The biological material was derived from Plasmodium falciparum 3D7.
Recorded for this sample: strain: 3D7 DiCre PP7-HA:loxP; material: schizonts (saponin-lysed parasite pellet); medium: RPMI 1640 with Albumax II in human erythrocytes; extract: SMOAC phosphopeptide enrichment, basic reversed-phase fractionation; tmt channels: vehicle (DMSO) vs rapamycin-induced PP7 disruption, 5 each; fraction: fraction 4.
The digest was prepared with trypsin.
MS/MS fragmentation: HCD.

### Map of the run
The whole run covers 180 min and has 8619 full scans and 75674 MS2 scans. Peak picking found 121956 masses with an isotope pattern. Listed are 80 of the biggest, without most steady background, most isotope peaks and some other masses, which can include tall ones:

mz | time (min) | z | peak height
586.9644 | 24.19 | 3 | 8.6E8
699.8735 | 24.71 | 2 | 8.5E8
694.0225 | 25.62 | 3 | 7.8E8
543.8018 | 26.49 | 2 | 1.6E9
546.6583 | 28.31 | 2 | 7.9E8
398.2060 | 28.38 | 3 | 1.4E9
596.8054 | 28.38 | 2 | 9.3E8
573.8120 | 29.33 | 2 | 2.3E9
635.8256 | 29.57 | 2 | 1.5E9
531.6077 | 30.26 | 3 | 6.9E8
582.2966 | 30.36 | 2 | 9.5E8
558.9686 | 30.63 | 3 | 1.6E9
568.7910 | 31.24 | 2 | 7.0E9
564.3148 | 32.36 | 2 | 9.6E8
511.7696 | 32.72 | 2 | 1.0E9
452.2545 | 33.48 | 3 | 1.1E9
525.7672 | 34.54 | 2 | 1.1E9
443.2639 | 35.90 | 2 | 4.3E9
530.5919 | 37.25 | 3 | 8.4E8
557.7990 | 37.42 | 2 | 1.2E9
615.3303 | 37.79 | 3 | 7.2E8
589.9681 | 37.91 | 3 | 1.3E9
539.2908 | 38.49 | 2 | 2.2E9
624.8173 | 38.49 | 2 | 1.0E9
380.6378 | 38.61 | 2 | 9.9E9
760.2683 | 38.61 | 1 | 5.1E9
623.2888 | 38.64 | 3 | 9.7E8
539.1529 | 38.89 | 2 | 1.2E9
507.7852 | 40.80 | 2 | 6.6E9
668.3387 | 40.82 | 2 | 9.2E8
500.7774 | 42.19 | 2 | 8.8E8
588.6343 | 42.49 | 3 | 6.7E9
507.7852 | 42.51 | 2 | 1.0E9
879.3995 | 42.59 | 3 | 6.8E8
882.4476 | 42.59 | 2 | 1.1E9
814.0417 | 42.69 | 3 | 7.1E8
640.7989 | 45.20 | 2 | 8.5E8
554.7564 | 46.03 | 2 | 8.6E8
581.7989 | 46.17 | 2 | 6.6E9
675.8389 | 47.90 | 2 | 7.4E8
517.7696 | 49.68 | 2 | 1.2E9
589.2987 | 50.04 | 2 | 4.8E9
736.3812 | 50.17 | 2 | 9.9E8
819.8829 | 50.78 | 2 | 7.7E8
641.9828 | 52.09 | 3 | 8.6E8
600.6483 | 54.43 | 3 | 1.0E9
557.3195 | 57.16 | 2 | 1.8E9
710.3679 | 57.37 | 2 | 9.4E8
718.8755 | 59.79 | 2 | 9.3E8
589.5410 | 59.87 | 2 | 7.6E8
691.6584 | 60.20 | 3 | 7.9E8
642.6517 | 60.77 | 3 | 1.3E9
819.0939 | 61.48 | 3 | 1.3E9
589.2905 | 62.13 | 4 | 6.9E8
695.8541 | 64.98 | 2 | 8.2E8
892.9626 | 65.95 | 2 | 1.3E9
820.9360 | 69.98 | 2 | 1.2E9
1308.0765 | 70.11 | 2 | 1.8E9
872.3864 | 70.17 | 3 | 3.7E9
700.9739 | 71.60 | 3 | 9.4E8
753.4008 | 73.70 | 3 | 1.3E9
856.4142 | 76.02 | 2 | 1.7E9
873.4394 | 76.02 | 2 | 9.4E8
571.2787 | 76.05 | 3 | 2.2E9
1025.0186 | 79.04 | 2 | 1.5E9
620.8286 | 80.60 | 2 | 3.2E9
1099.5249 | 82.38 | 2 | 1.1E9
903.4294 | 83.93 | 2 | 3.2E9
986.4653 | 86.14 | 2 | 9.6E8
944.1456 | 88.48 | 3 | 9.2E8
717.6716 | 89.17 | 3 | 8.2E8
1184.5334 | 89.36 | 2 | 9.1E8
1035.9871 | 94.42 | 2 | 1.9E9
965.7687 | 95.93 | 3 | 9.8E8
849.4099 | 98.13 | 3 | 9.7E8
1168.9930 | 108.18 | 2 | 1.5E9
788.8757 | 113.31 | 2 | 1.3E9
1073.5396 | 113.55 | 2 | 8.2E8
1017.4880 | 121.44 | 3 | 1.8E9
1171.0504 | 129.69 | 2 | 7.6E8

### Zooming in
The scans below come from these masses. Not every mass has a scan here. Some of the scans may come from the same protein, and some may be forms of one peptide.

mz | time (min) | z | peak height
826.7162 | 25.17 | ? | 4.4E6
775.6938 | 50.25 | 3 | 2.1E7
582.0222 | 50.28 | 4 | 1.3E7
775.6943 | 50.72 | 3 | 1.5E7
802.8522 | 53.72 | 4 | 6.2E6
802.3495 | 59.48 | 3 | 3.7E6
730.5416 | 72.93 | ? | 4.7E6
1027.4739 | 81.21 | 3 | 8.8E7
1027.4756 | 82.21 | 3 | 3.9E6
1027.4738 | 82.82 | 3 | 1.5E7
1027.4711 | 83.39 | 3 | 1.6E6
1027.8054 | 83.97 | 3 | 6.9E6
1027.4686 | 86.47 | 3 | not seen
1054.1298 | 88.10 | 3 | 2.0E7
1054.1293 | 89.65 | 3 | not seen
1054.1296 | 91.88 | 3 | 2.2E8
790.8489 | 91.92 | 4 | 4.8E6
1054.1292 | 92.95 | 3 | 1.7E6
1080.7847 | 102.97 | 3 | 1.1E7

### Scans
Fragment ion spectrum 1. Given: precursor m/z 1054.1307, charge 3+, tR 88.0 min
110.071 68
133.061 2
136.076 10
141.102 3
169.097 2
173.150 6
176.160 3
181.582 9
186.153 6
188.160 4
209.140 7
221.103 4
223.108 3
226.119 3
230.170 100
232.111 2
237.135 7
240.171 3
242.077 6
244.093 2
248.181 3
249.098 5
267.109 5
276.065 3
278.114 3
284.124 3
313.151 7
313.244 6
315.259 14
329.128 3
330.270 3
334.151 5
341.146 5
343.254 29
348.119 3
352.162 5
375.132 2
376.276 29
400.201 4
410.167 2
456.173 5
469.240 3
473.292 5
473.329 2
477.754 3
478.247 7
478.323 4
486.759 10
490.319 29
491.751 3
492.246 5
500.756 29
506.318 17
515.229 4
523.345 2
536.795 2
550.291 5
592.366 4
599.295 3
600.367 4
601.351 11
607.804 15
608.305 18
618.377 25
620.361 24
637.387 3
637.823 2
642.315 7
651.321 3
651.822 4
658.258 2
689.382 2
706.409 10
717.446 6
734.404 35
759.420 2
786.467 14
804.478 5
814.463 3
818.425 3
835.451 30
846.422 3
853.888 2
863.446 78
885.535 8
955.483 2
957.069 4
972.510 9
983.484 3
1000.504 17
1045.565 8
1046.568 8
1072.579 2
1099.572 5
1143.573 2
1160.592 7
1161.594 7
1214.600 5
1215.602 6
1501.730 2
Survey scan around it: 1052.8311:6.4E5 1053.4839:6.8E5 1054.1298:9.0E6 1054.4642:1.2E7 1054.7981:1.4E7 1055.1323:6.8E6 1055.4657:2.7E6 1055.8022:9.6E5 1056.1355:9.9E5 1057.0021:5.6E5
Peak assignments:
- y_1, 376.276
- y_2, 490.319
- y_3, 618.377
- y_4, 717.446
- b_1, 343.254
- b_2, 506.318
- b_3, 620.361
- b_4, 734.404
- b_5, 863.446
- b_6, 1000.504
- b_6++, 500.756
- b_7, 1099.572
- b_7++, 550.291
- b_8, 1214.600
- b_8++, 607.804
- y_2-NH3, 473.292
- y_3-H2O, 600.367
- y_3-NH3, 601.351
- y_5-H3PO4, 786.467
- y_6-H3PO4, 885.535
- y_7-H3PO4, 1045.565
- y_8-H3PO4, 1160.592
- b_5-NH3, 846.422
- b_6-NH3, 983.484
- b_6-H2O++, 491.751
- b_6-NH3++, 492.246
- b_8-NH3++, 599.295
- b_9-H3PO4++, 642.315
- a_1, 315.259
- a_2, 478.323
- a_3, 592.366
- a_4, 706.409
- a_5, 835.451
- a_6, 972.510
- int HV-CO, 209.140
- int HV, 237.135
- int NE, 244.093
- int EH-H2O, 249.098
- int EH, 267.109
- int DC(cam), 276.065
- int YN, 278.114
- int HVD, 352.162
- int VDC(cam), 375.132
- Imm-H, 110.071
- Imm-Y, 136.076
- whole tag, 230.170
- b_8++ M+1, 608.305
- y_7-H3PO4 M+1, 1046.568
- y_8-H3PO4 M+1, 1161.594
- b_8 M+1, 1215.602
Top candidate: (tmt)-LYNNEHVDS(ph)YDSGVDC(cam)VS(ph)VQNK(tmt) 45% / (tmt)-LYNNEHVDSYDS(ph)GVDC(cam)VS(ph)VQNK(tmt) 30% / (tmt)-LYNNEHVDSY(ph)DSGVDC(cam)VS(ph)VQNK(tmt) 25%
These differ only in where the modification sits.
Source protein: Polyadenylate-binding protein-interacting protein 1, putative (PF3D7_1107300, Q8IIS9)

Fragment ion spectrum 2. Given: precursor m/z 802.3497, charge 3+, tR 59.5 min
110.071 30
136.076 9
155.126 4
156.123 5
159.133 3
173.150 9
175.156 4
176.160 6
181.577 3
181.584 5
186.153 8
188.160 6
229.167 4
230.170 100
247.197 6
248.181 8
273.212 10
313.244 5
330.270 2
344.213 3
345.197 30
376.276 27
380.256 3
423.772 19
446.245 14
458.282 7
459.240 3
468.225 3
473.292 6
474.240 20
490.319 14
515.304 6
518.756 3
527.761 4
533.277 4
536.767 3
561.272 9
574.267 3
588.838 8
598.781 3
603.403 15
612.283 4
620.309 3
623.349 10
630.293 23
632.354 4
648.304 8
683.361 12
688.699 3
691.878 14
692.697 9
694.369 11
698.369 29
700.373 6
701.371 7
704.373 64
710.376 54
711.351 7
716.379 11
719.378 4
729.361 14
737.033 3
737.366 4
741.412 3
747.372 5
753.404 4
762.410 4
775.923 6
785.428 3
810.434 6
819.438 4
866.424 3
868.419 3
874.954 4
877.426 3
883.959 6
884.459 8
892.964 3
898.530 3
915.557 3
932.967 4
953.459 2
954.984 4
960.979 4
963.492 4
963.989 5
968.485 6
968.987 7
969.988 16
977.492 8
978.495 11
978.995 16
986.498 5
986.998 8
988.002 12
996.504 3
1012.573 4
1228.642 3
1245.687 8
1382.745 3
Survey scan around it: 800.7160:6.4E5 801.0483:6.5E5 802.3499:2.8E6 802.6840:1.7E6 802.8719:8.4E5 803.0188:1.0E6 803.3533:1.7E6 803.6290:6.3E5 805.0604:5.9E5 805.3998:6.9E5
Peak assignments:
- y_1, 376.276
- y_2, 490.319
- y_3, 603.403
- y_4++, 380.256
- y_5++, 423.772
- b_1, 345.197
- b_2, 474.240
- b_3, 561.272
- y_2-NH3, 473.292
- y_6-H3PO4, 915.557
- y_6-NH3, 996.504
- y_6-H3PO4++, 458.282
- y_7-H3PO4++, 515.304
- y_8-H3PO4++, 588.838
- b_4-H3PO4, 630.293
- b_5-H3PO4, 729.361
- b_6-H3PO4, 866.424
- a_2, 446.245
- a_3, 533.277
- Imm-H, 110.071
- whole tag, 230.170
Top candidate: (tmt)-DESS(ph)VHS(ph)FNS(ph)SRLNK(tmt) 60% / (tmt)-DESS(ph)VHS(ph)FNSS(ph)RLNK(tmt) 35%
These differ only in where the modification sits.
Source protein: Polyadenylate-binding protein-interacting protein 1, putative (PF3D7_1107300, Q8IIS9)

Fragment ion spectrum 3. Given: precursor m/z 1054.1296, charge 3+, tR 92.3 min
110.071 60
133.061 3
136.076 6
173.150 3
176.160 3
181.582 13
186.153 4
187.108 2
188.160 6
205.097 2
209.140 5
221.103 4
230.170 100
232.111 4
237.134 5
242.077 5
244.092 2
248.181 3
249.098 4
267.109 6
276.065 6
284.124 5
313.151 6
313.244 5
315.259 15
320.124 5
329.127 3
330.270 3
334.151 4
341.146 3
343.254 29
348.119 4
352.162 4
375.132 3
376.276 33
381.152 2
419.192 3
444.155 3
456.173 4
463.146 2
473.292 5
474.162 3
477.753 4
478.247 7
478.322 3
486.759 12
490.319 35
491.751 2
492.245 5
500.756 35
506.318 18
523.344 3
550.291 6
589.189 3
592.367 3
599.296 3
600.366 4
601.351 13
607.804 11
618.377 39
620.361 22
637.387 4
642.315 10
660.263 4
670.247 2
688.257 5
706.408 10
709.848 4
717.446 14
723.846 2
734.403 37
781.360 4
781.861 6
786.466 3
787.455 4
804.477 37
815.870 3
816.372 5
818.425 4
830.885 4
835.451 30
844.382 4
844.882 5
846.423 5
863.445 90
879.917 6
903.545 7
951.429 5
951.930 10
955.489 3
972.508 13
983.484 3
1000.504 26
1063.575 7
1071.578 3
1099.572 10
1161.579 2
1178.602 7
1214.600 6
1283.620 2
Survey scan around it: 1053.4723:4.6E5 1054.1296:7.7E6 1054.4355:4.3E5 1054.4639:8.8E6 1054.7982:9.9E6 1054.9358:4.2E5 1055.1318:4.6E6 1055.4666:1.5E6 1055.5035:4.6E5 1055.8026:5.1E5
Peak assignments:
- y_1, 376.276
- y_2, 490.319
- y_3, 618.377
- y_4, 717.446
- y_5, 804.477
- y_6, 903.545
- y_7, 1063.575
- y_8, 1178.602
- b_1, 343.254
- b_2, 506.318
- b_3, 620.361
- b_4, 734.403
- b_5, 863.445
- b_6, 1000.504
- b_6++, 500.756
- b_7, 1099.572
- b_7++, 550.291
- b_8, 1214.600
- b_8++, 607.804
- y_2-NH3, 473.292
- y_3-H2O, 600.366
- y_3-NH3, 601.351
- y_5-H2O, 786.466
- y_5-NH3, 787.455
- y_8-NH3, 1161.579
- b_5-NH3, 846.423
- b_6-NH3, 983.484
- b_6-H2O++, 491.751
- b_6-NH3++, 492.245
- b_8-NH3++, 599.296
- b_9-H3PO4, 1283.620
- b_9-H3PO4++, 642.315
- b_10-H3PO4++, 723.846
- b_11-H3PO4++, 781.360
- a_1, 315.259
- a_2, 478.322
- a_3, 592.367
- a_4, 706.408
- a_5, 835.451
- a_6, 972.508
- a_7, 1071.578
- int VS, 187.108
- int HV-CO, 209.140
- int HV, 237.134
- int NE, 244.092
- int EH-H2O, 249.098
- int EH, 267.109
- int DC(cam), 276.065
- int HVD, 352.162
- int VDC(cam), 375.132
- int NEH, 381.152
- Imm-H, 110.071
- Imm-Y, 136.076
- whole tag, 230.170
- b_11-H3PO4++ M+1, 781.861
Top candidate: (tmt)-LYNNEHVDS(ph)YDS(ph)GVDC(cam)VSVQNK(tmt) 98%
Source protein: Polyadenylate-binding protein-interacting protein 1, putative (PF3D7_1107300, Q8IIS9)

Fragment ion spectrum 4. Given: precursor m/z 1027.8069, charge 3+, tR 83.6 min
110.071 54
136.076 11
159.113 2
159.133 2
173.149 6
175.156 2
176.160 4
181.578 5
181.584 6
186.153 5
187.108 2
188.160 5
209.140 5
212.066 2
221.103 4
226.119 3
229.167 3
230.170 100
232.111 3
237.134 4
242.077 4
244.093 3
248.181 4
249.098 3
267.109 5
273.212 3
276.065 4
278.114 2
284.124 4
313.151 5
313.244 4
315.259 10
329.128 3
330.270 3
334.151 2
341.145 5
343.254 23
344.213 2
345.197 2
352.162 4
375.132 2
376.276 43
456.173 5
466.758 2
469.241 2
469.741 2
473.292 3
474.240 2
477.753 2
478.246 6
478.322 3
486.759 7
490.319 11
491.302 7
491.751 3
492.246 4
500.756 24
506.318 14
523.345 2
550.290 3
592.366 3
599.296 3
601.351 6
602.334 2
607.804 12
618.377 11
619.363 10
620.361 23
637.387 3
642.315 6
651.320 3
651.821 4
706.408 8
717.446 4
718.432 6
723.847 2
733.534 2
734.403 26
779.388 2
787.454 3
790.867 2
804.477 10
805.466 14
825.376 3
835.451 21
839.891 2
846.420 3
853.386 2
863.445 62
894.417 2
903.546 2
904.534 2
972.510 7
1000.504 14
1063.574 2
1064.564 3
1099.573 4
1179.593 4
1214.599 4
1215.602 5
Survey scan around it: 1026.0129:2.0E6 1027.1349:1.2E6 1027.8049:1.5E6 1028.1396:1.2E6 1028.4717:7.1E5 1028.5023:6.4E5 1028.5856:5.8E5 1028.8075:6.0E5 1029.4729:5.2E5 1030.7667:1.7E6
Peak assignments:
- y_1, 376.276
- y_2, 490.319
- y_3, 618.377
- y_4, 717.446
- y_5, 804.477
- y_6, 903.546
- y_7, 1063.574
- b_1, 343.254
- b_2, 506.318
- b_3, 620.361
- b_4, 734.403
- b_5, 863.445
- b_6, 1000.504
- b_6++, 500.756
- b_7, 1099.573
- b_7++, 550.290
- b_8, 1214.599
- b_8++, 607.804
- y_2-NH3, 473.292
- y_3-NH3, 601.351
- y_5-NH3, 787.454
- b_5-NH3, 846.420
- b_6-H2O++, 491.751
- b_6-NH3++, 492.246
- b_8-NH3++, 599.296
- b_9-H3PO4++, 642.315
- b_10-H3PO4++, 723.847
- b_13-H3PO4++, 853.386
- a_1, 315.259
- a_2, 478.322
- a_3, 592.366
- a_4, 706.408
- a_5, 835.451
- a_6, 972.510
- int VS-CO, 159.113
- int VS, 187.108
- int HV-CO, 209.140
- int HV, 237.134
- int NE, 244.093
- int EH-H2O, 249.098
- int EH, 267.109
- int DC(cam), 276.065
- int YN, 278.114
- int HVD, 352.162
- int VDC(cam), 375.132
- Imm-H, 110.071
- Imm-Y, 136.076
- whole tag, 230.170
- b_8 M+1, 1215.602
Top candidate: (tmt)-LYNNEHVDS(ph)YDSGVDC(cam)VSVQNK(tmt) picked at isotope +1 45% / (tmt)-LYNNEHVDSY(ph)DSGVDC(cam)VSVQN(deam)K(tmt) 40% / (tmt)-LYNNEHVDSYDS(ph)GVDC(cam)VSVQNK(tmt) picked at isotope +1 5%
Source protein: Polyadenylate-binding protein-interacting protein 1, putative (PF3D7_1107300, Q8IIS9)

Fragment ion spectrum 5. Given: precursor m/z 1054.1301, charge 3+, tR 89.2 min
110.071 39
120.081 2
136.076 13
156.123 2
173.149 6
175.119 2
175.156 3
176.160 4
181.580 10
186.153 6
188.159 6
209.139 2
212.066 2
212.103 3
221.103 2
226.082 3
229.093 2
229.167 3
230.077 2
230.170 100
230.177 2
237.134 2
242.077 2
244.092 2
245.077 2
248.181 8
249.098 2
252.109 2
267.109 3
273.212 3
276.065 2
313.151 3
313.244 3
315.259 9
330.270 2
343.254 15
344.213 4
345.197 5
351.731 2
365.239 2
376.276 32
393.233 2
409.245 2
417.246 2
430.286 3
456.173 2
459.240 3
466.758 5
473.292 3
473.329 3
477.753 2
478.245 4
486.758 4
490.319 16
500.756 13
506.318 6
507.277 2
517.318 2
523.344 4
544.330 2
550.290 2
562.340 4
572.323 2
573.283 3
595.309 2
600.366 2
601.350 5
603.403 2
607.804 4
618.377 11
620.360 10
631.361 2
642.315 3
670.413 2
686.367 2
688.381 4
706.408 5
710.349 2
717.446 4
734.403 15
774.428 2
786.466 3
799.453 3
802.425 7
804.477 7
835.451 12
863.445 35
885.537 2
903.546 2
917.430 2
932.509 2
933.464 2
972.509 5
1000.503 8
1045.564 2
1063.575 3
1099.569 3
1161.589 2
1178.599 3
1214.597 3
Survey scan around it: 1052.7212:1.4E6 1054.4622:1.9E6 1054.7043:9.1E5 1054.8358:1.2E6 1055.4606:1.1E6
The same precursor as scan 3, but 3 min earlier. Recurring here: scan 3's y_1, y_2, y_3, y_4, y_5, y_6, y_7 and y_8.
Peak assignments:
- y_1, 376.276
- y_2, 490.319
- y_3, 618.377
- y_4, 717.446
- y_5, 804.477
- y_6, 903.546
- y_7, 1063.575
- y_8, 1178.599
- b_1, 343.254
- b_2, 506.318
- b_3, 620.360
- b_4, 734.403
- b_5, 863.445
- b_6, 1000.503
- b_6++, 500.756
- b_7, 1099.569
- b_7++, 550.290
- b_8, 1214.597
- b_8++, 607.804
- y_2-NH3, 473.292
- y_3-H2O, 600.366
- y_3-NH3, 601.350
- y_5-H2O, 786.466
- y_6-H2O, 885.537
- y_7-H2O, 1045.564
- b_9-H3PO4++, 642.315
- a_1, 315.259
- a_4, 706.408
- a_5, 835.451
- a_6, 972.509
- int HV-CO, 209.139
- int NE-H2O, 226.082
- int NN, 229.093
- int HV, 237.134
- int NE, 244.092
- int EH-H2O, 249.098
- int EH, 267.109
- int DC(cam), 276.065
- Imm-H, 110.071
- Imm-Y, 136.076
- whole tag, 230.170
Top candidate: (tmt)-LYNNEHVDS(ph)YDS(ph)GVDC(cam)VSVQNK(tmt) 60% / (tmt)-LYNNEHVDS(ph)Y(ph)DSGVDC(cam)VSVQNK(tmt) 35% / (tmt)-LYNNEHVDSY(ph)DS(ph)GVDC(cam)VSVQNK(tmt) 5%
These differ only in where the modification sits.
Source protein: Polyadenylate-binding protein-interacting protein 1, putative (PF3D7_1107300, Q8IIS9)

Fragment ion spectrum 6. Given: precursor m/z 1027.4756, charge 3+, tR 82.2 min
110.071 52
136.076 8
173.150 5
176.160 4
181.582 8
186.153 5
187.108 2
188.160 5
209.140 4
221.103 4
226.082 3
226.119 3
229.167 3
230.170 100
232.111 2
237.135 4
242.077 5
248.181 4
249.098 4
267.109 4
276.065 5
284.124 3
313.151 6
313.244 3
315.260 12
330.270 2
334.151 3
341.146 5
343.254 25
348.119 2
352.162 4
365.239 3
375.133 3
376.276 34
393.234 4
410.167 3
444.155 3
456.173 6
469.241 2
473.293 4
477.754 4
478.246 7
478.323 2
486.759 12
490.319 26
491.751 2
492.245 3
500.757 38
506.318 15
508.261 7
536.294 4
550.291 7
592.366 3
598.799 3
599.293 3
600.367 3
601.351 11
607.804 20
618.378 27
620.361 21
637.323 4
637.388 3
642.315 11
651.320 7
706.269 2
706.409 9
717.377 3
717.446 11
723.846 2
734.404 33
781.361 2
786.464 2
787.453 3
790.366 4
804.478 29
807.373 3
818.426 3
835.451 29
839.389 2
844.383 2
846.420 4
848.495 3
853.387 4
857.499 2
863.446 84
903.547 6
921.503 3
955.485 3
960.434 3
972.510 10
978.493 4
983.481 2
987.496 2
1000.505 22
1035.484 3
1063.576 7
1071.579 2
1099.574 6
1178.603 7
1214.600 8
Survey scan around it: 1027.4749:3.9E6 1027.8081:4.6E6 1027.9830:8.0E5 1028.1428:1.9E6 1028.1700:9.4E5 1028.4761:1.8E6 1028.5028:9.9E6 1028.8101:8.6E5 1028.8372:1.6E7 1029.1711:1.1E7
Relative to scan 3, the neutral mass is about 79.96 Da lighter. Recurring here: scan 3's y_1, y_2, y_3, y_4, y_5, y_6, y_7 and y_8.
Peak assignments:
- y_1, 376.276
- y_2, 490.319
- y_3, 618.378
- y_4, 717.446
- y_5, 804.478
- y_6, 903.547
- y_7, 1063.576
- y_8, 1178.603
- b_1, 343.254
- b_2, 506.318
- b_3, 620.361
- b_4, 734.404
- b_5, 863.446
- b_6, 1000.505
- b_6++, 500.757
- b_7, 1099.574
- b_7++, 550.291
- b_8, 1214.600
- b_8++, 607.804
- y_2-NH3, 473.293
- y_3-H2O, 600.367
- y_3-NH3, 601.351
- y_5-H2O, 786.464
- y_5-NH3, 787.453
- b_4-NH3, 717.377
- b_5-NH3, 846.420
- b_6-NH3, 983.481
- b_6-H2O++, 491.751
- b_6-NH3++, 492.245
- b_8-H2O++, 598.799
- b_8-NH3++, 599.293
- b_9-H3PO4++, 642.315
- b_10-H3PO4++, 723.846
- b_11-H3PO4++, 781.361
- b_13-H3PO4++, 853.387
- b_15-H3PO4++, 960.434
- a_1, 315.260
- a_2, 478.323
- a_3, 592.366
- a_4, 706.409
- a_5, 835.451
- a_6, 972.510
- a_7, 1071.579
- int VS, 187.108
- int HV-CO, 209.140
- int HV, 237.135
- int EH-H2O, 249.098
- int EH, 267.109
- int DC(cam), 276.065
- int HVD, 352.162
- int VDC(cam), 375.133
- Imm-H, 110.071
- Imm-Y, 136.076
- whole tag, 230.170
Top candidate: (tmt)-LYNNEHVDS(ph)YDSGVDC(cam)VSVQNK(tmt) 85% / (tmt)-LYNNEHVDSYDS(ph)GVDC(cam)VSVQNK(tmt) 10%
These differ only in where the modification sits.
Source protein: Polyadenylate-binding protein-interacting protein 1, putative (PF3D7_1107300, Q8IIS9)

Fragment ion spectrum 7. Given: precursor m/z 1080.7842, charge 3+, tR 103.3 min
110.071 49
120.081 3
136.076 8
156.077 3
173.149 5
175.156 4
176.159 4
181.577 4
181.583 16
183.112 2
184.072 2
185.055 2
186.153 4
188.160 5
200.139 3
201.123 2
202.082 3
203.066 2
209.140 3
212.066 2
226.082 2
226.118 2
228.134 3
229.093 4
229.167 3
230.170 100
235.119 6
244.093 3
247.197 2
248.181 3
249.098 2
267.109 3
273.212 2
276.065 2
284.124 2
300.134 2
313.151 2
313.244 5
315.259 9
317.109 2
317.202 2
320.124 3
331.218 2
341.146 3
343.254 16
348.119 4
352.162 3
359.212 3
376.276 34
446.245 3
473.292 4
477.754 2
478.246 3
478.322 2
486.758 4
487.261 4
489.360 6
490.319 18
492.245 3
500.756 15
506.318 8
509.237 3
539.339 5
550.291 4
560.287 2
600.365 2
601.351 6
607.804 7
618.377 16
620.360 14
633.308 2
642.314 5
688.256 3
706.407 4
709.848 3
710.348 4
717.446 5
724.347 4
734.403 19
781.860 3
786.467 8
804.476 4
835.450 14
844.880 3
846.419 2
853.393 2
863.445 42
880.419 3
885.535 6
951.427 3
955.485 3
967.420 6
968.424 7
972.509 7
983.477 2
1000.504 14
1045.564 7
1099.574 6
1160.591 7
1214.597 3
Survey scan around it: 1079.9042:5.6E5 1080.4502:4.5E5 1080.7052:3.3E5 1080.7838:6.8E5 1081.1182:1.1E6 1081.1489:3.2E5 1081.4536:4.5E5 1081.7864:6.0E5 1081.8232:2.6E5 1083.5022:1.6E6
Compared with scan 3, this peptide measures about 79.96 Da heavier. Recurring here: scan 3's b_7, b_7++, b_8, b_8++, y_1, y_2, y_3 and y_4.
Peak assignments:
- y_1, 376.276
- y_2, 490.319
- y_3, 618.377
- y_4, 717.446
- b_1, 343.254
- b_2, 506.318
- b_3, 620.360
- b_4, 734.403
- b_5, 863.445
- b_6, 1000.504
- b_6++, 500.756
- b_7, 1099.574
- b_7++, 550.291
- b_8, 1214.597
- b_8++, 607.804
- y_2-NH3, 473.292
- y_3-H2O, 600.365
- y_3-NH3, 601.351
- y_5-H3PO4, 786.467
- y_6-H3PO4, 885.535
- y_7-H3PO4, 1045.564
- y_8-H3PO4, 1160.591
- b_5-NH3, 846.419
- b_6-NH3, 983.477
- b_6-NH3++, 492.245
- b_9-H3PO4++, 642.314
- a_1, 315.259
- a_2, 478.322
- a_4, 706.407
- a_5, 835.450
- a_6, 972.509
- int VQ-CO, 200.139
- int NE-H2O, 226.082
- int VQ, 228.134
- int NN, 229.093
- int NE, 244.093
- int EH-H2O, 249.098
- int EH, 267.109
- int DC(cam), 276.065
- int HVD, 352.162
- Imm-H, 110.071
- Imm-Y, 136.076
- whole tag, 230.170
Top candidate: (tmt)-LYNNEHVDS(ph)YDS(ph)GVDC(cam)VS(ph)VQNK(tmt) 65% / (tmt)-LYNNEHVDS(ph)Y(ph)DSGVDC(cam)VS(ph)VQNK(tmt) 30%
These differ only in where the modification sits.
Source protein: Polyadenylate-binding protein-interacting protein 1, putative (PF3D7_1107300, Q8IIS9)

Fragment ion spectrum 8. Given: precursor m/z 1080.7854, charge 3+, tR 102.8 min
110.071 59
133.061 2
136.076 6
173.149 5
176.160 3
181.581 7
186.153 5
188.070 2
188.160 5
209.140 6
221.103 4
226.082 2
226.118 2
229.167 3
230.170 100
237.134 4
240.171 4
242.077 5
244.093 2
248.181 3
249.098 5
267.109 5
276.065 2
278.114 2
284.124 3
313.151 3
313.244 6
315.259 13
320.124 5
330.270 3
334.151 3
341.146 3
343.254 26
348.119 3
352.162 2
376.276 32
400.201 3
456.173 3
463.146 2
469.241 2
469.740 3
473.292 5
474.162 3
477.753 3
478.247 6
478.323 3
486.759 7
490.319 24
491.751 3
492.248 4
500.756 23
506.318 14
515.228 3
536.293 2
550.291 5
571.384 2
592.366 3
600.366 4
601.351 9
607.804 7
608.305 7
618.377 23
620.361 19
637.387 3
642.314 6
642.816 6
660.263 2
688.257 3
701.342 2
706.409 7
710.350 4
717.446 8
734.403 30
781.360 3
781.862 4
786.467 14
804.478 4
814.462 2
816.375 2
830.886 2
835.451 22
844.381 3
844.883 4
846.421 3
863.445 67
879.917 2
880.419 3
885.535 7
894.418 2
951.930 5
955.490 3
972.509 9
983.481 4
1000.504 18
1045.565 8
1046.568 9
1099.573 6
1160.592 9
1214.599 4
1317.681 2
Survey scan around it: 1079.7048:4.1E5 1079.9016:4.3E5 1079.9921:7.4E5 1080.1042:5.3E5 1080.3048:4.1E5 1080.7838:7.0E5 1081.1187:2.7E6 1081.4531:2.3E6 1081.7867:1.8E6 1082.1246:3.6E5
Relative to scan 3, the neutral mass is about 79.97 Da heavier. The peaks in common include that scan's b_7, b_7++, b_8, b_8++, y_1, y_2, y_3 and y_4.
Peak assignments:
- y_1, 376.276
- y_2, 490.319
- y_3, 618.377
- y_4, 717.446
- b_1, 343.254
- b_2, 506.318
- b_3, 620.361
- b_4, 734.403
- b_5, 863.445
- b_6, 1000.504
- b_6++, 500.756
- b_7, 1099.573
- b_7++, 550.291
- b_8, 1214.599
- b_8++, 607.804
- y_2-NH3, 473.292
- y_3-H2O, 600.366
- y_3-NH3, 601.351
- y_5-H3PO4, 786.467
- y_6-H3PO4, 885.535
- y_7-H3PO4, 1045.565
- y_8-H3PO4, 1160.592
- b_5-NH3, 846.421
- b_6-NH3, 983.481
- b_6-H2O++, 491.751
- b_6-NH3++, 492.248
- b_9-H3PO4++, 642.314
- b_11-H3PO4++, 781.360
- a_1, 315.259
- a_2, 478.323
- a_3, 592.366
- a_4, 706.409
- a_5, 835.451
- a_6, 972.509
- int HV-CO, 209.140
- int NE-H2O, 226.082
- int HV, 237.134
- int NE, 244.093
- int EH-H2O, 249.098
- int EH, 267.109
- int DC(cam), 276.065
- int YN, 278.114
- int HVD, 352.162
- Imm-H, 110.071
- Imm-Y, 136.076
- whole tag, 230.170
- b_8++ M+1, 608.305
- b_9-H3PO4++ M+1, 642.816
- b_11-H3PO4++ M+1, 781.862
- y_7-H3PO4 M+1, 1046.568
Top candidate: (tmt)-LYNNEHVDS(ph)YDS(ph)GVDC(cam)VS(ph)VQNK(tmt) 90% / (tmt)-LYNNEHVDS(ph)Y(ph)DSGVDC(cam)VS(ph)VQNK(tmt) 10%
These differ only in where the modification sits.
Source protein: Polyadenylate-binding protein-interacting protein 1, putative (PF3D7_1107300, Q8IIS9)

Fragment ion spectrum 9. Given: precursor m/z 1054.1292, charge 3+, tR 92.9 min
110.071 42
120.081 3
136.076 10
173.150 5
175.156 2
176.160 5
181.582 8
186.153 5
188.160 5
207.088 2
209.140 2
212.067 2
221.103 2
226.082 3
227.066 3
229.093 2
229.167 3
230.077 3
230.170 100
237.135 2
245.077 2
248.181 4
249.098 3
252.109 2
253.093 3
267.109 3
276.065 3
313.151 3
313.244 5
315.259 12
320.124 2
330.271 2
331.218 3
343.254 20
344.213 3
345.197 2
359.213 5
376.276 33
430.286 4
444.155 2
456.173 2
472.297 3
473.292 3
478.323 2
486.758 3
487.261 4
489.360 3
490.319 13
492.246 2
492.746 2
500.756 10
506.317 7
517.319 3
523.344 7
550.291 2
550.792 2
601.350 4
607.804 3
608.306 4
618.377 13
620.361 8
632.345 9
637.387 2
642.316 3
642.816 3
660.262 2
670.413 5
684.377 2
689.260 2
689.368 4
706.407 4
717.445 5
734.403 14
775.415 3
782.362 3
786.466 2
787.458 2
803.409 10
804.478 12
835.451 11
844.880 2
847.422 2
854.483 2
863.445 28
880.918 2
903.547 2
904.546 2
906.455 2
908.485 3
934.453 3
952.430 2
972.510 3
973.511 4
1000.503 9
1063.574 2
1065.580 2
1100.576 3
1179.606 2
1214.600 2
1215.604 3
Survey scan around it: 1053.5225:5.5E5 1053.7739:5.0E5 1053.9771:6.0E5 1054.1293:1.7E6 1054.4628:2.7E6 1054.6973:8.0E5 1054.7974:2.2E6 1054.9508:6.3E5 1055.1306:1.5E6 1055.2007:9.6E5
The same precursor as scan 3. The peaks in common include that scan's b_8++, y_1, y_2, y_3, y_4, y_5, y_6 and y_7.
Peak assignments:
- y_1, 376.276
- y_2, 490.319
- y_3, 618.377
- y_4, 717.445
- y_5, 804.478
- y_6, 903.547
- y_7, 1063.574
- b_1, 343.254
- b_2, 506.317
- b_3, 620.361
- b_4, 734.403
- b_5, 863.445
- b_6, 1000.503
- b_6++, 500.756
- b_7++, 550.291
- b_8, 1214.600
- b_8++, 607.804
- y_2-NH3, 473.292
- y_3-NH3, 601.350
- y_5-H2O, 786.466
- y_5-NH3, 787.458
- b_6-NH3++, 492.246
- b_9-H3PO4++, 642.316
- a_1, 315.259
- a_2, 478.323
- a_4, 706.407
- a_5, 835.451
- a_6, 972.510
- int HV-CO, 209.140
- int NN, 229.093
- int HV, 237.135
- int EH-H2O, 249.098
- int EH, 267.109
- int DC(cam), 276.065
- Imm-H, 110.071
- Imm-Y, 136.076
- whole tag, 230.170
- b_6-NH3++ M+1, 492.746
- b_7++ M+1, 550.792
- b_8++ M+1, 608.306
- b_9-H3PO4++ M+1, 642.816
- y_6 M+1, 904.546
- b_8 M+1, 1215.604
Top candidate: (tmt)-LYNNEHVDS(ph)YDS(ph)GVDC(cam)VSVQNK(tmt) 50% / (tmt)-LYNNEHVDS(ph)Y(ph)DSGVDC(cam)VSVQNK(tmt) 35% / (tmt)-LYNNEHVDSY(ph)DS(ph)GVDC(cam)VSVQNK(tmt) 10%
These differ only in where the modification sits.
Source protein: Polyadenylate-binding protein-interacting protein 1, putative (PF3D7_1107300, Q8IIS9)

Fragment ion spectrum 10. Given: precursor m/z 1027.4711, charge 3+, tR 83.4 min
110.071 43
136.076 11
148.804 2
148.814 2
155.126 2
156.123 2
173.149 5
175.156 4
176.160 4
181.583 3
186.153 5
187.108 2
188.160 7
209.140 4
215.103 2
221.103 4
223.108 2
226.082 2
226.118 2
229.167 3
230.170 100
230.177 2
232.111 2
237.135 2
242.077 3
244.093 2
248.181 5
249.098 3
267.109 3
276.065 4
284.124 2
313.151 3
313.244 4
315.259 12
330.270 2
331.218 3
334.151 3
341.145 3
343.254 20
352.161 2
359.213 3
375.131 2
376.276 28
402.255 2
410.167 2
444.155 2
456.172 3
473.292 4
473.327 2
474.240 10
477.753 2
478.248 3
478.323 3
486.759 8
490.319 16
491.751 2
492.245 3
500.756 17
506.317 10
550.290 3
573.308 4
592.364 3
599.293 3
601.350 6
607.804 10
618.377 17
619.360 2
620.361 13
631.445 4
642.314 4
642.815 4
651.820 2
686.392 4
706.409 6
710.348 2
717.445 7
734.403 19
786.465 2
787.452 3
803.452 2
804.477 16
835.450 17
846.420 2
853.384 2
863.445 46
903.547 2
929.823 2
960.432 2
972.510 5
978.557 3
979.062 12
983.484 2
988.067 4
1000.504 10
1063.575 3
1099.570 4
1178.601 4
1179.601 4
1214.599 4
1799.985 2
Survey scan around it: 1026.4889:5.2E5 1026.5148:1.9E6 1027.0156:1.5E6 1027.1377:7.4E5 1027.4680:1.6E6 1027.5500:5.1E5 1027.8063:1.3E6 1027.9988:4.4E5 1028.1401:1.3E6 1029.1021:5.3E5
The same precursor as scan 6. The peaks in common include that scan's y_1, y_2, y_3, y_4, y_5, y_6, y_7 and y_8.
Peak assignments:
- y_1, 376.276
- y_2, 490.319
- y_3, 618.377
- y_4, 717.445
- y_5, 804.477
- y_6, 903.547
- y_7, 1063.575
- y_8, 1178.601
- b_1, 343.254
- b_2, 506.317
- b_3, 620.361
- b_4, 734.403
- b_5, 863.445
- b_6, 1000.504
- b_6++, 500.756
- b_7, 1099.570
- b_7++, 550.290
- b_8, 1214.599
- b_8++, 607.804
- y_2-NH3, 473.292
- y_3-NH3, 601.350
- y_5-H2O, 786.465
- y_5-NH3, 787.452
- b_5-NH3, 846.420
- b_6-NH3, 983.484
- b_6-H2O++, 491.751
- b_6-NH3++, 492.245
- b_8-NH3++, 599.293
- b_9-H3PO4++, 642.314
- b_13-H3PO4++, 853.384
- b_15-H3PO4++, 960.432
- a_1, 315.259
- a_2, 478.323
- a_3, 592.364
- a_4, 706.409
- a_5, 835.450
- a_6, 972.510
- int VS, 187.108
- int HV-CO, 209.140
- int VD, 215.103
- int NE-H2O, 226.082
- int HV, 237.135
- int NE, 244.093
- int EH-H2O, 249.098
- int EH, 267.109
- int DC(cam), 276.065
- int HVD, 352.161
- int VDC(cam), 375.131
- Imm-H, 110.071
- Imm-Y, 136.076
- whole tag, 230.170
- b_9-H3PO4++ M+1, 642.815
- y_8 M+1, 1179.601
Top candidate: (tmt)-LYNNEHVDS(ph)YDSGVDC(cam)VSVQNK(tmt) 90% / (tmt)-LYNNEHVDSYDS(ph)GVDC(cam)VSVQNK(tmt) 5%
These differ only in where the modification sits.
Source protein: Polyadenylate-binding protein-interacting protein 1, putative (PF3D7_1107300, Q8IIS9)

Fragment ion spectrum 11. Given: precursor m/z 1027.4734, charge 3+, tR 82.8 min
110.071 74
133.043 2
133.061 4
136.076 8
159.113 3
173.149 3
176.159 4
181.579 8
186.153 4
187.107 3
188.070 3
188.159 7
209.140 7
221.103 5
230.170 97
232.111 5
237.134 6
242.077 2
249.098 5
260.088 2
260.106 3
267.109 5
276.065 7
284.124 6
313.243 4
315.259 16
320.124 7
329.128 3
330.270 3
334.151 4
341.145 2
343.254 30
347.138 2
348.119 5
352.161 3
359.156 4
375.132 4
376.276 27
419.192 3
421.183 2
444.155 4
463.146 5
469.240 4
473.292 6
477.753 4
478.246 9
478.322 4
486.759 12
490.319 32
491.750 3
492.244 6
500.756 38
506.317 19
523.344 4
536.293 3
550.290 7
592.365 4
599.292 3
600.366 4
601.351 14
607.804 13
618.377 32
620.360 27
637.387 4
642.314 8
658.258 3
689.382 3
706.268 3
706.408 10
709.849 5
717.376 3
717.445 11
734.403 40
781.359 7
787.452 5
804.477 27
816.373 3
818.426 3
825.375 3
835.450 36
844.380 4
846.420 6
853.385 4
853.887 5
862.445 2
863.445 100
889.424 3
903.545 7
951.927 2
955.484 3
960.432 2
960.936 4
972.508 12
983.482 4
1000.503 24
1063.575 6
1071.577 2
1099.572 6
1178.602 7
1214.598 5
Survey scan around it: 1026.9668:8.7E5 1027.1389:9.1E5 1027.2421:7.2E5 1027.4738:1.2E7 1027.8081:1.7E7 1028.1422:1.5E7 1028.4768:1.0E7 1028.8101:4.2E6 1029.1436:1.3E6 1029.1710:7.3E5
Same precursor as scan 6. Shared peaks include scan 6's y_1, y_2, y_3, y_4, y_5, y_6, y_7 and y_8.
Peak assignments:
- y_1, 376.276
- y_2, 490.319
- y_3, 618.377
- y_4, 717.445
- y_5, 804.477
- y_6, 903.545
- y_7, 1063.575
- y_8, 1178.602
- b_1, 343.254
- b_2, 506.317
- b_3, 620.360
- b_4, 734.403
- b_5, 863.445
- b_6, 1000.503
- b_6++, 500.756
- b_7, 1099.572
- b_7++, 550.290
- b_8, 1214.598
- b_8++, 607.804
- y_2-NH3, 473.292
- y_3-H2O, 600.366
- y_3-NH3, 601.351
- y_5-NH3, 787.452
- b_4-NH3, 717.376
- b_5-NH3, 846.420
- b_6-NH3, 983.482
- b_6-H2O++, 491.750
- b_6-NH3++, 492.244
- b_8-NH3++, 599.292
- b_9-H3PO4++, 642.314
- b_11-H3PO4++, 781.359
- b_13-H3PO4++, 853.385
- b_15-H3PO4++, 960.432
- a_1, 315.259
- a_2, 478.322
- a_3, 592.365
- a_4, 706.408
- a_5, 835.450
- a_6, 972.508
- a_7, 1071.577
- int VS-CO, 159.113
- int VS, 187.107
- int HV-CO, 209.140
- int C(cam)V-CO, 232.111
- int HV, 237.134
- int DSG-H2O, 242.077
- int EH-H2O, 249.098
- int DSG, 260.088
- int C(cam)V, 260.106
- int EH, 267.109
- int DC(cam), 276.065
- int C(cam)VS-H2O, 329.128
- int C(cam)VS, 347.138
- int HVD, 352.161
- int DSGV, 359.156
- int VDC(cam), 375.132
- Imm-H, 110.071
- Imm-C(cam), 133.043
- Imm-Y, 136.076
- whole tag, 230.170
- b_13-H3PO4++ M+1, 853.887
- b_15-H3PO4++ M+1, 960.936
Top candidate: (tmt)-LYNNEHVDS(ph)YDSGVDC(cam)VSVQNK(tmt) 98%
Source protein: Polyadenylate-binding protein-interacting protein 1, putative (PF3D7_1107300, Q8IIS9)

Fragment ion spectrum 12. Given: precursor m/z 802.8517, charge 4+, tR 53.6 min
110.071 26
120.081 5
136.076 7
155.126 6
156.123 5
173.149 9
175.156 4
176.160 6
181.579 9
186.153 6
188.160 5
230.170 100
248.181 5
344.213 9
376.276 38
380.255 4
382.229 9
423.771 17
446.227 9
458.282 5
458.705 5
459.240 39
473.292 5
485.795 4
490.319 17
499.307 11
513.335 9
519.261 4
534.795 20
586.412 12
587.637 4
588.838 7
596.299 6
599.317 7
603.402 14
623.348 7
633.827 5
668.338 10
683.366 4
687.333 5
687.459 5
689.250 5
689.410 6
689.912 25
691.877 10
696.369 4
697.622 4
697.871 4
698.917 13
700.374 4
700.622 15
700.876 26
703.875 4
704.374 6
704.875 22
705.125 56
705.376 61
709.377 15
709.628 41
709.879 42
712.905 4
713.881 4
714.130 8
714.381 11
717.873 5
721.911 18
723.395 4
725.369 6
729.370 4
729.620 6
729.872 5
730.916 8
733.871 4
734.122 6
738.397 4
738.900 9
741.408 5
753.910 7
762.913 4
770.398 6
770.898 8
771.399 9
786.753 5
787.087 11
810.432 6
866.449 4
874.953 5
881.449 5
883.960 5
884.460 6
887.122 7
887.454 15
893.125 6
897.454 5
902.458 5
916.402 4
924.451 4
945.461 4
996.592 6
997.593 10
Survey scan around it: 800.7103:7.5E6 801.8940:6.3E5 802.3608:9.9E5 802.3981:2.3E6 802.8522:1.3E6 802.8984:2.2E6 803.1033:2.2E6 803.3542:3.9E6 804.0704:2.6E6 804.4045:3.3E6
Peak assignments:
- y_1, 376.276
- y_2, 490.319
- y_3, 603.402
- y_4++, 380.255
- y_5++, 423.771
- b_1, 344.213
- b_2, 459.240
- b_3, 596.299
- b_5++, 534.795
- b_6++, 599.317
- y_2-NH3, 473.292
- y_6-H3PO4++, 458.282
- y_8-H3PO4++, 588.838
- b_7-H3PO4++, 633.827
- Imm-H, 110.071
- Imm-F, 120.081
- whole tag, 230.170
Top candidate: (tmt)-NDHK(tmt)DES(ph)S(ph)VHS(ph)FNS(ph)SRLNK(tmt) 65% / (tmt)-NDHK(tmt)DES(ph)S(ph)VHS(ph)FNSS(ph)RLNK(tmt) 30%
These differ only in where the modification sits.
Source protein: Polyadenylate-binding protein-interacting protein 1, putative (PF3D7_1107300, Q8IIS9)

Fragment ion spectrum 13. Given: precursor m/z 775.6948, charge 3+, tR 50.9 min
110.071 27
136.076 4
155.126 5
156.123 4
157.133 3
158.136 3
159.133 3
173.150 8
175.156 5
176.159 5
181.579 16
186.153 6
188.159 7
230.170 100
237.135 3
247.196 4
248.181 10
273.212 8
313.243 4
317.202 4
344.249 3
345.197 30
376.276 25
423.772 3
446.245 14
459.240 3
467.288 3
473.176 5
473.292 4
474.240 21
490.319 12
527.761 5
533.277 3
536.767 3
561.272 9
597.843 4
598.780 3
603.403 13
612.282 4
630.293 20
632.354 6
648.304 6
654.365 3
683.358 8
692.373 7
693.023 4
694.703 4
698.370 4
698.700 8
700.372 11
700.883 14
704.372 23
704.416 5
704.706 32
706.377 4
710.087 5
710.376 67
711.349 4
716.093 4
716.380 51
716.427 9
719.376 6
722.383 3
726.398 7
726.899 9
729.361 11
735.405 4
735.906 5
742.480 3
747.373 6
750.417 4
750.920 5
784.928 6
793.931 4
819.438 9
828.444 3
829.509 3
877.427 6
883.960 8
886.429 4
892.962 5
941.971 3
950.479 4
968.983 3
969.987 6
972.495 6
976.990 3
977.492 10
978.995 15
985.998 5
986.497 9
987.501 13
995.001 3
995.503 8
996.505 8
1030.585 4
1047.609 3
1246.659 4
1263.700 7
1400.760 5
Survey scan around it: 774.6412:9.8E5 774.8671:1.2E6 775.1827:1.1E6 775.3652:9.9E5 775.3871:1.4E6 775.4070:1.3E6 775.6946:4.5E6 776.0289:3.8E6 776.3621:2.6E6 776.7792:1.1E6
Peak assignments:
- y_1, 376.276
- y_2, 490.319
- y_3, 603.403
- y_5++, 423.772
- y_6++, 467.288
- y_7, 1047.609
- y_8++, 597.843
- b_1, 345.197
- b_2, 474.240
- b_3, 561.272
- y_2-NH3, 473.292
- y_4-NH3, 742.480
- y_5-NH3, 829.509
- y_7-NH3, 1030.585
- y_9-H3PO4, 1263.700
- y_9-H3PO4++, 632.354
- y_10-H3PO4, 1400.760
- y_10-H3PO4++, 700.883
- y_11-H3PO4++, 750.417
- y_13-H3PO4++, 877.427
- b_4-H3PO4, 630.293
- b_5-H3PO4, 729.361
- a_1, 317.202
- a_2, 446.245
- a_3, 533.277
- Imm-H, 110.071
- whole tag, 230.170
- y_11-H3PO4++ M+1, 750.920
Top candidate: (tmt)-DESS(ph)VHS(ph)FNSSRLNK(tmt) 90% / (tmt)-DES(ph)SVHS(ph)FNSSRLNK(tmt) 5%
These differ only in where the modification sits.
Source protein: Polyadenylate-binding protein-interacting protein 1, putative (PF3D7_1107300, Q8IIS9)

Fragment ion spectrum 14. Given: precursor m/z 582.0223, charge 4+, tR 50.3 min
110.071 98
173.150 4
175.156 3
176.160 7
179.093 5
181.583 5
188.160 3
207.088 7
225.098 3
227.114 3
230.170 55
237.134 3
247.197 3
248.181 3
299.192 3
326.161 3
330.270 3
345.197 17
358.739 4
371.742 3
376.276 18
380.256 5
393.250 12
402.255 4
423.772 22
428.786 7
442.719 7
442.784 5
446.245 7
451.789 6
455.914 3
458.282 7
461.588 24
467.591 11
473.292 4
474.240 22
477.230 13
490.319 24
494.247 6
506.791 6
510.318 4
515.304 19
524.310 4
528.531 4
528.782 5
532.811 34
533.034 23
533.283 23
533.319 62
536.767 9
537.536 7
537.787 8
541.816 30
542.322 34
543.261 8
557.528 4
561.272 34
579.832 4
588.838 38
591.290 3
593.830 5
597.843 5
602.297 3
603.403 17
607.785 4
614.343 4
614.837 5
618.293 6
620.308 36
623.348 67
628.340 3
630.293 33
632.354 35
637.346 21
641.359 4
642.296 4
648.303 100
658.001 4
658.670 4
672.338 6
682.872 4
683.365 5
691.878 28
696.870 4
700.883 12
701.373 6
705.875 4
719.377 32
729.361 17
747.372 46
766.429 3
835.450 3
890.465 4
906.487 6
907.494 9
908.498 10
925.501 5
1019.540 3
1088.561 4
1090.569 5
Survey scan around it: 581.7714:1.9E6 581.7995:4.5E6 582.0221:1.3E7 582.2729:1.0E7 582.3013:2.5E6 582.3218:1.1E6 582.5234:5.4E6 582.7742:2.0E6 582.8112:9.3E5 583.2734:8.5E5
The same neutral mass as scan 13, at another charge. A modification may sit on another residue here, which would move the fragments between the two sites. Shared peaks include scan 13's b_1, b_2, b_3, y_1, y_2, y_3 and y_5++.
Peak assignments:
- y_1, 376.276
- y_2, 490.319
- y_3, 603.403
- y_4++, 380.256
- y_5++, 423.772
- b_1, 345.197
- b_2, 474.240
- b_3, 561.272
- b_4, 648.303
- b_5, 747.372
- b_6++, 442.719
- y_2-NH3, 473.292
- y_4-NH3++, 371.742
- y_6-H3PO4++, 458.282
- y_7-H3PO4++, 515.304
- y_8-H3PO4++, 588.838
- y_9-H3PO4++, 672.338
- b_3-H2O, 543.261
- b_4-H2O, 630.293
- b_5-H2O, 729.361
- b_7-H3PO4++, 477.230
- b_9-H3PO4++, 607.785
- a_2, 446.245
- a_4, 620.308
- a_5, 719.377
- precursor-H3PO4++++, 557.528
- int VH, 237.134
- Imm-H, 110.071
- whole tag, 230.170
Top candidate: (tmt)-DESSVHS(ph)FNS(ph)SRLNK(tmt) 85% / (tmt)-DESSVHS(ph)FNSS(ph)RLNK(tmt) 15%
These differ only in where the modification sits.
Source protein: Polyadenylate-binding protein-interacting protein 1, putative (PF3D7_1107300, Q8IIS9)

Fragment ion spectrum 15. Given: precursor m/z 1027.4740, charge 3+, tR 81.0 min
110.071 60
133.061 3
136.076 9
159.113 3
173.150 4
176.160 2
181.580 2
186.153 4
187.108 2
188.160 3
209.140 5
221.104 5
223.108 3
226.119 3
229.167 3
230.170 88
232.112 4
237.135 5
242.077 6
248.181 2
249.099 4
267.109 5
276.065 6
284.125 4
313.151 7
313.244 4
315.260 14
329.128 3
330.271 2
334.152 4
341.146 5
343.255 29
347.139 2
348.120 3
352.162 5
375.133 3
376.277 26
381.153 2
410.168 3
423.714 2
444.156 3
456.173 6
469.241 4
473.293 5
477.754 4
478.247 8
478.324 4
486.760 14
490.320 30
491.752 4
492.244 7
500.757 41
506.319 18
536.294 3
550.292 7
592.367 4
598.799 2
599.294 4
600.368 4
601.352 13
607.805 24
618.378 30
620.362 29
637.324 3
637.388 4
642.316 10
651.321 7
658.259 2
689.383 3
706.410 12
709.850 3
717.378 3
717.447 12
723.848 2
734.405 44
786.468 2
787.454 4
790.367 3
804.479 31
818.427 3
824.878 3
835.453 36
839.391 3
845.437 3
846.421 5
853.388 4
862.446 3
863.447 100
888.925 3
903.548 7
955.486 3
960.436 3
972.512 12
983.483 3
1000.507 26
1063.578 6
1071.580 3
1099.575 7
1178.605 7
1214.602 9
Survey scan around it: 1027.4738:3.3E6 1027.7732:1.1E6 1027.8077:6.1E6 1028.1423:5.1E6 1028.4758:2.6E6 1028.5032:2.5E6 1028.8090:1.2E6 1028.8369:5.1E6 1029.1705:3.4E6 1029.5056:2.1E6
The same precursor as scan 11, but 2 min earlier. Recurring here: scan 11's y_1, y_2, y_3, y_4, y_5, y_6, y_7 and y_8.
Peak assignments:
- y_1, 376.277
- y_2, 490.320
- y_3, 618.378
- y_4, 717.447
- y_5, 804.479
- y_6, 903.548
- y_7, 1063.578
- y_8, 1178.605
- b_1, 343.255
- b_2, 506.319
- b_3, 620.362
- b_4, 734.405
- b_5, 863.447
- b_6, 1000.507
- b_6++, 500.757
- b_7, 1099.575
- b_7++, 550.292
- b_8, 1214.602
- b_8++, 607.805
- y_2-NH3, 473.293
- y_3-H2O, 600.368
- y_3-NH3, 601.352
- y_5-H2O, 786.468
- y_5-NH3, 787.454
- b_4-NH3, 717.378
- b_5-H2O, 845.437
- b_5-NH3, 846.421
- b_6-NH3, 983.483
- b_6-H2O++, 491.752
- b_6-NH3++, 492.244
- b_8-H2O++, 598.799
- b_8-NH3++, 599.294
- b_9-H3PO4++, 642.316
- b_10-H3PO4++, 723.848
- b_12-H3PO4++, 824.878
- b_13-H3PO4++, 853.388
- b_15-H3PO4++, 960.436
- a_1, 315.260
- a_2, 478.324
- a_3, 592.367
- a_4, 706.410
- a_5, 835.453
- a_6, 972.512
- a_7, 1071.580
- int VS-CO, 159.113
- int VS, 187.108
- int HV-CO, 209.140
- int HV, 237.135
- int EH-H2O, 249.099
- int EH, 267.109
- int DC(cam), 276.065
- int C(cam)VS-H2O, 329.128
- int C(cam)VS, 347.139
- int HVD, 352.162
- int VDC(cam), 375.133
- int NEH, 381.153
- Imm-H, 110.071
- Imm-Y, 136.076
- whole tag, 230.170
Top candidate: (tmt)-LYNNEHVDS(ph)YDSGVDC(cam)VSVQNK(tmt) 50% / (tmt)-LYNNEHVDSYDS(ph)GVDC(cam)VSVQNK(tmt) 45%
These differ only in where the modification sits.
Source protein: Polyadenylate-binding protein-interacting protein 1, putative (PF3D7_1107300, Q8IIS9)

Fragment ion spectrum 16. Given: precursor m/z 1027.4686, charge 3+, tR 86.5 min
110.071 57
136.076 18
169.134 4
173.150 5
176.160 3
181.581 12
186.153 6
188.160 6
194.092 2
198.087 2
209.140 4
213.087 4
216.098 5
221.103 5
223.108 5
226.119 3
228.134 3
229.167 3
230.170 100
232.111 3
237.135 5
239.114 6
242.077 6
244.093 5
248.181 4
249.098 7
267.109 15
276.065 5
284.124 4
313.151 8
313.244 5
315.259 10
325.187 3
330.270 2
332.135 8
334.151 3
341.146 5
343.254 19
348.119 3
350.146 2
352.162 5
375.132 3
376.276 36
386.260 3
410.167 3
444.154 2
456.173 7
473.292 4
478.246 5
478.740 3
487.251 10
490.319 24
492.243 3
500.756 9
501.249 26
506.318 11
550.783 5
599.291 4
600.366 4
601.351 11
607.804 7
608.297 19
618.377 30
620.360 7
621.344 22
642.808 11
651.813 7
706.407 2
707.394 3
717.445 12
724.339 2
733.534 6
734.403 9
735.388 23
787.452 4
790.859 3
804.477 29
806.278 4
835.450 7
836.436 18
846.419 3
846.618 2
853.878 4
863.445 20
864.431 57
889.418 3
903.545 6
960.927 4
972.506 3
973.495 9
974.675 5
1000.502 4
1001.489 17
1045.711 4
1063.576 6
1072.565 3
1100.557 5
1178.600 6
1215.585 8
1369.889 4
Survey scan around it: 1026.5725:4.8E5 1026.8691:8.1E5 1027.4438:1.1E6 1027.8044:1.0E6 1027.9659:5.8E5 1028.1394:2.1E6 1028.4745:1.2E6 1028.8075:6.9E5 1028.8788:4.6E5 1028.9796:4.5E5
Peak assignments:
- y_1, 376.276
- y_2, 490.319
- y_3, 618.377
- y_4, 717.445
- y_5, 804.477
- y_6, 903.545
- y_7, 1063.576
- y_8, 1178.600
- b_1, 343.254
- b_2, 506.318
- b_3, 620.360
- b_4, 734.403
- b_5, 863.445
- b_6, 1000.502
- b_6++, 500.756
- b_8++, 607.804
- y_2-NH3, 473.292
- y_3-H2O, 600.366
- y_3-NH3, 601.351
- y_5-NH3, 787.452
- b_5-NH3, 846.419
- b_6-NH3++, 492.243
- b_8-NH3++, 599.291
- b_9-NH3++, 642.808
- a_1, 315.259
- a_4, 706.407
- a_5, 835.450
- a_6, 972.506
- int HVD, 352.162
- int VDC(cam), 375.132
- Imm-H, 110.071
- Imm-Y, 136.076
- whole tag, 230.170
Top candidate: (tmt)-LYNNEHVDSY(ph)DSGVDC(cam)VSVQNK(tmt) 45% / (tmt)-LYNNEHVDSYDS(ph)GVDC(cam)VSVQNK(tmt) 20% / (tmt)-LYNNEHVDS(ph)YDSGVDC(cam)VSVQNK(tmt) 20%
These differ only in where the modification sits.
Source protein: Polyadenylate-binding protein-interacting protein 1, putative (PF3D7_1107300, Q8IIS9)

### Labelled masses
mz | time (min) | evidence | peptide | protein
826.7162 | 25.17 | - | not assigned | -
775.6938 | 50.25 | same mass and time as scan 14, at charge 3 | (tmt)-DESSVHS(ph)FNS(ph)SRLNK(tmt) (site uncertain) | Polyadenylate-binding protein-interacting protein 1, putative (Q8IIS9)
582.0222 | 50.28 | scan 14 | (tmt)-DESSVHS(ph)FNS(ph)SRLNK(tmt) (site uncertain) | Polyadenylate-binding protein-interacting protein 1, putative (Q8IIS9)
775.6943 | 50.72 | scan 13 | (tmt)-DESS(ph)VHS(ph)FNSSRLNK(tmt) (site uncertain) | Polyadenylate-binding protein-interacting protein 1, putative (Q8IIS9)
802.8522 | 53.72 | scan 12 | (tmt)-NDHK(tmt)DES(ph)S(ph)VHS(ph)FNS(ph)SRLNK(tmt) (site uncertain) | Polyadenylate-binding protein-interacting protein 1, putative (Q8IIS9)
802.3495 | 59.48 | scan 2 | (tmt)-DESS(ph)VHS(ph)FNS(ph)SRLNK(tmt) (site uncertain) | Polyadenylate-binding protein-interacting protein 1, putative (Q8IIS9)
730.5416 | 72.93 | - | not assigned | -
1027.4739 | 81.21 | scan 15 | (tmt)-LYNNEHVDS(ph)YDSGVDC(cam)VSVQNK(tmt) (site uncertain) | Polyadenylate-binding protein-interacting protein 1, putative (Q8IIS9)
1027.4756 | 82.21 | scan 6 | (tmt)-LYNNEHVDS(ph)YDSGVDC(cam)VSVQNK(tmt) (site uncertain) | Polyadenylate-binding protein-interacting protein 1, putative (Q8IIS9)
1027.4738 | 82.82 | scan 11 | (tmt)-LYNNEHVDS(ph)YDSGVDC(cam)VSVQNK(tmt) | Polyadenylate-binding protein-interacting protein 1, putative (Q8IIS9)
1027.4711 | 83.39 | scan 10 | (tmt)-LYNNEHVDS(ph)YDSGVDC(cam)VSVQNK(tmt) (site uncertain) | Polyadenylate-binding protein-interacting protein 1, putative (Q8IIS9)
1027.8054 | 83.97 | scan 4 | (tmt)-LYNNEHVDS(ph)YDSGVDC(cam)VSVQNK(tmt) picked at isotope +1 (modification uncertain) | Polyadenylate-binding protein-interacting protein 1, putative (Q8IIS9)
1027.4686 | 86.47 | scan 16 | (tmt)-LYNNEHVDSY(ph)DSGVDC(cam)VSVQNK(tmt) (site uncertain) | Polyadenylate-binding protein-interacting protein 1, putative (Q8IIS9)
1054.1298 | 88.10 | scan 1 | (tmt)-LYNNEHVDS(ph)YDSGVDC(cam)VS(ph)VQNK(tmt) (site uncertain) | Polyadenylate-binding protein-interacting protein 1, putative (Q8IIS9)
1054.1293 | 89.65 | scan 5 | (tmt)-LYNNEHVDS(ph)YDS(ph)GVDC(cam)VSVQNK(tmt) (site uncertain) | Polyadenylate-binding protein-interacting protein 1, putative (Q8IIS9)
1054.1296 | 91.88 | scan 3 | (tmt)-LYNNEHVDS(ph)YDS(ph)GVDC(cam)VSVQNK(tmt) | Polyadenylate-binding protein-interacting protein 1, putative (Q8IIS9)
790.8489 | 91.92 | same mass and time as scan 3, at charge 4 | (tmt)-LYNNEHVDS(ph)YDS(ph)GVDC(cam)VSVQNK(tmt) | Polyadenylate-binding protein-interacting protein 1, putative (Q8IIS9)
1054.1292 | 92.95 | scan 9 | (tmt)-LYNNEHVDS(ph)YDS(ph)GVDC(cam)VSVQNK(tmt) (site uncertain) | Polyadenylate-binding protein-interacting protein 1, putative (Q8IIS9)
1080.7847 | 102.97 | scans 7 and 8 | (tmt)-LYNNEHVDS(ph)YDS(ph)GVDC(cam)VS(ph)VQNK(tmt) (site uncertain) | Polyadenylate-binding protein-interacting protein 1, putative (Q8IIS9)

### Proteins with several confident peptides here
- Scans 1, 2, 3, 4, 5, 6, 7, 8, 9, 10, 11, 12, 13, 14, 15 and 16: 3 peptides of Polyadenylate-binding protein-interacting protein 1, putative (PF3D7_1107300, Q8IIS9). These scans cover residues 1960-1978 and 1995-2016 of its 3334 residues.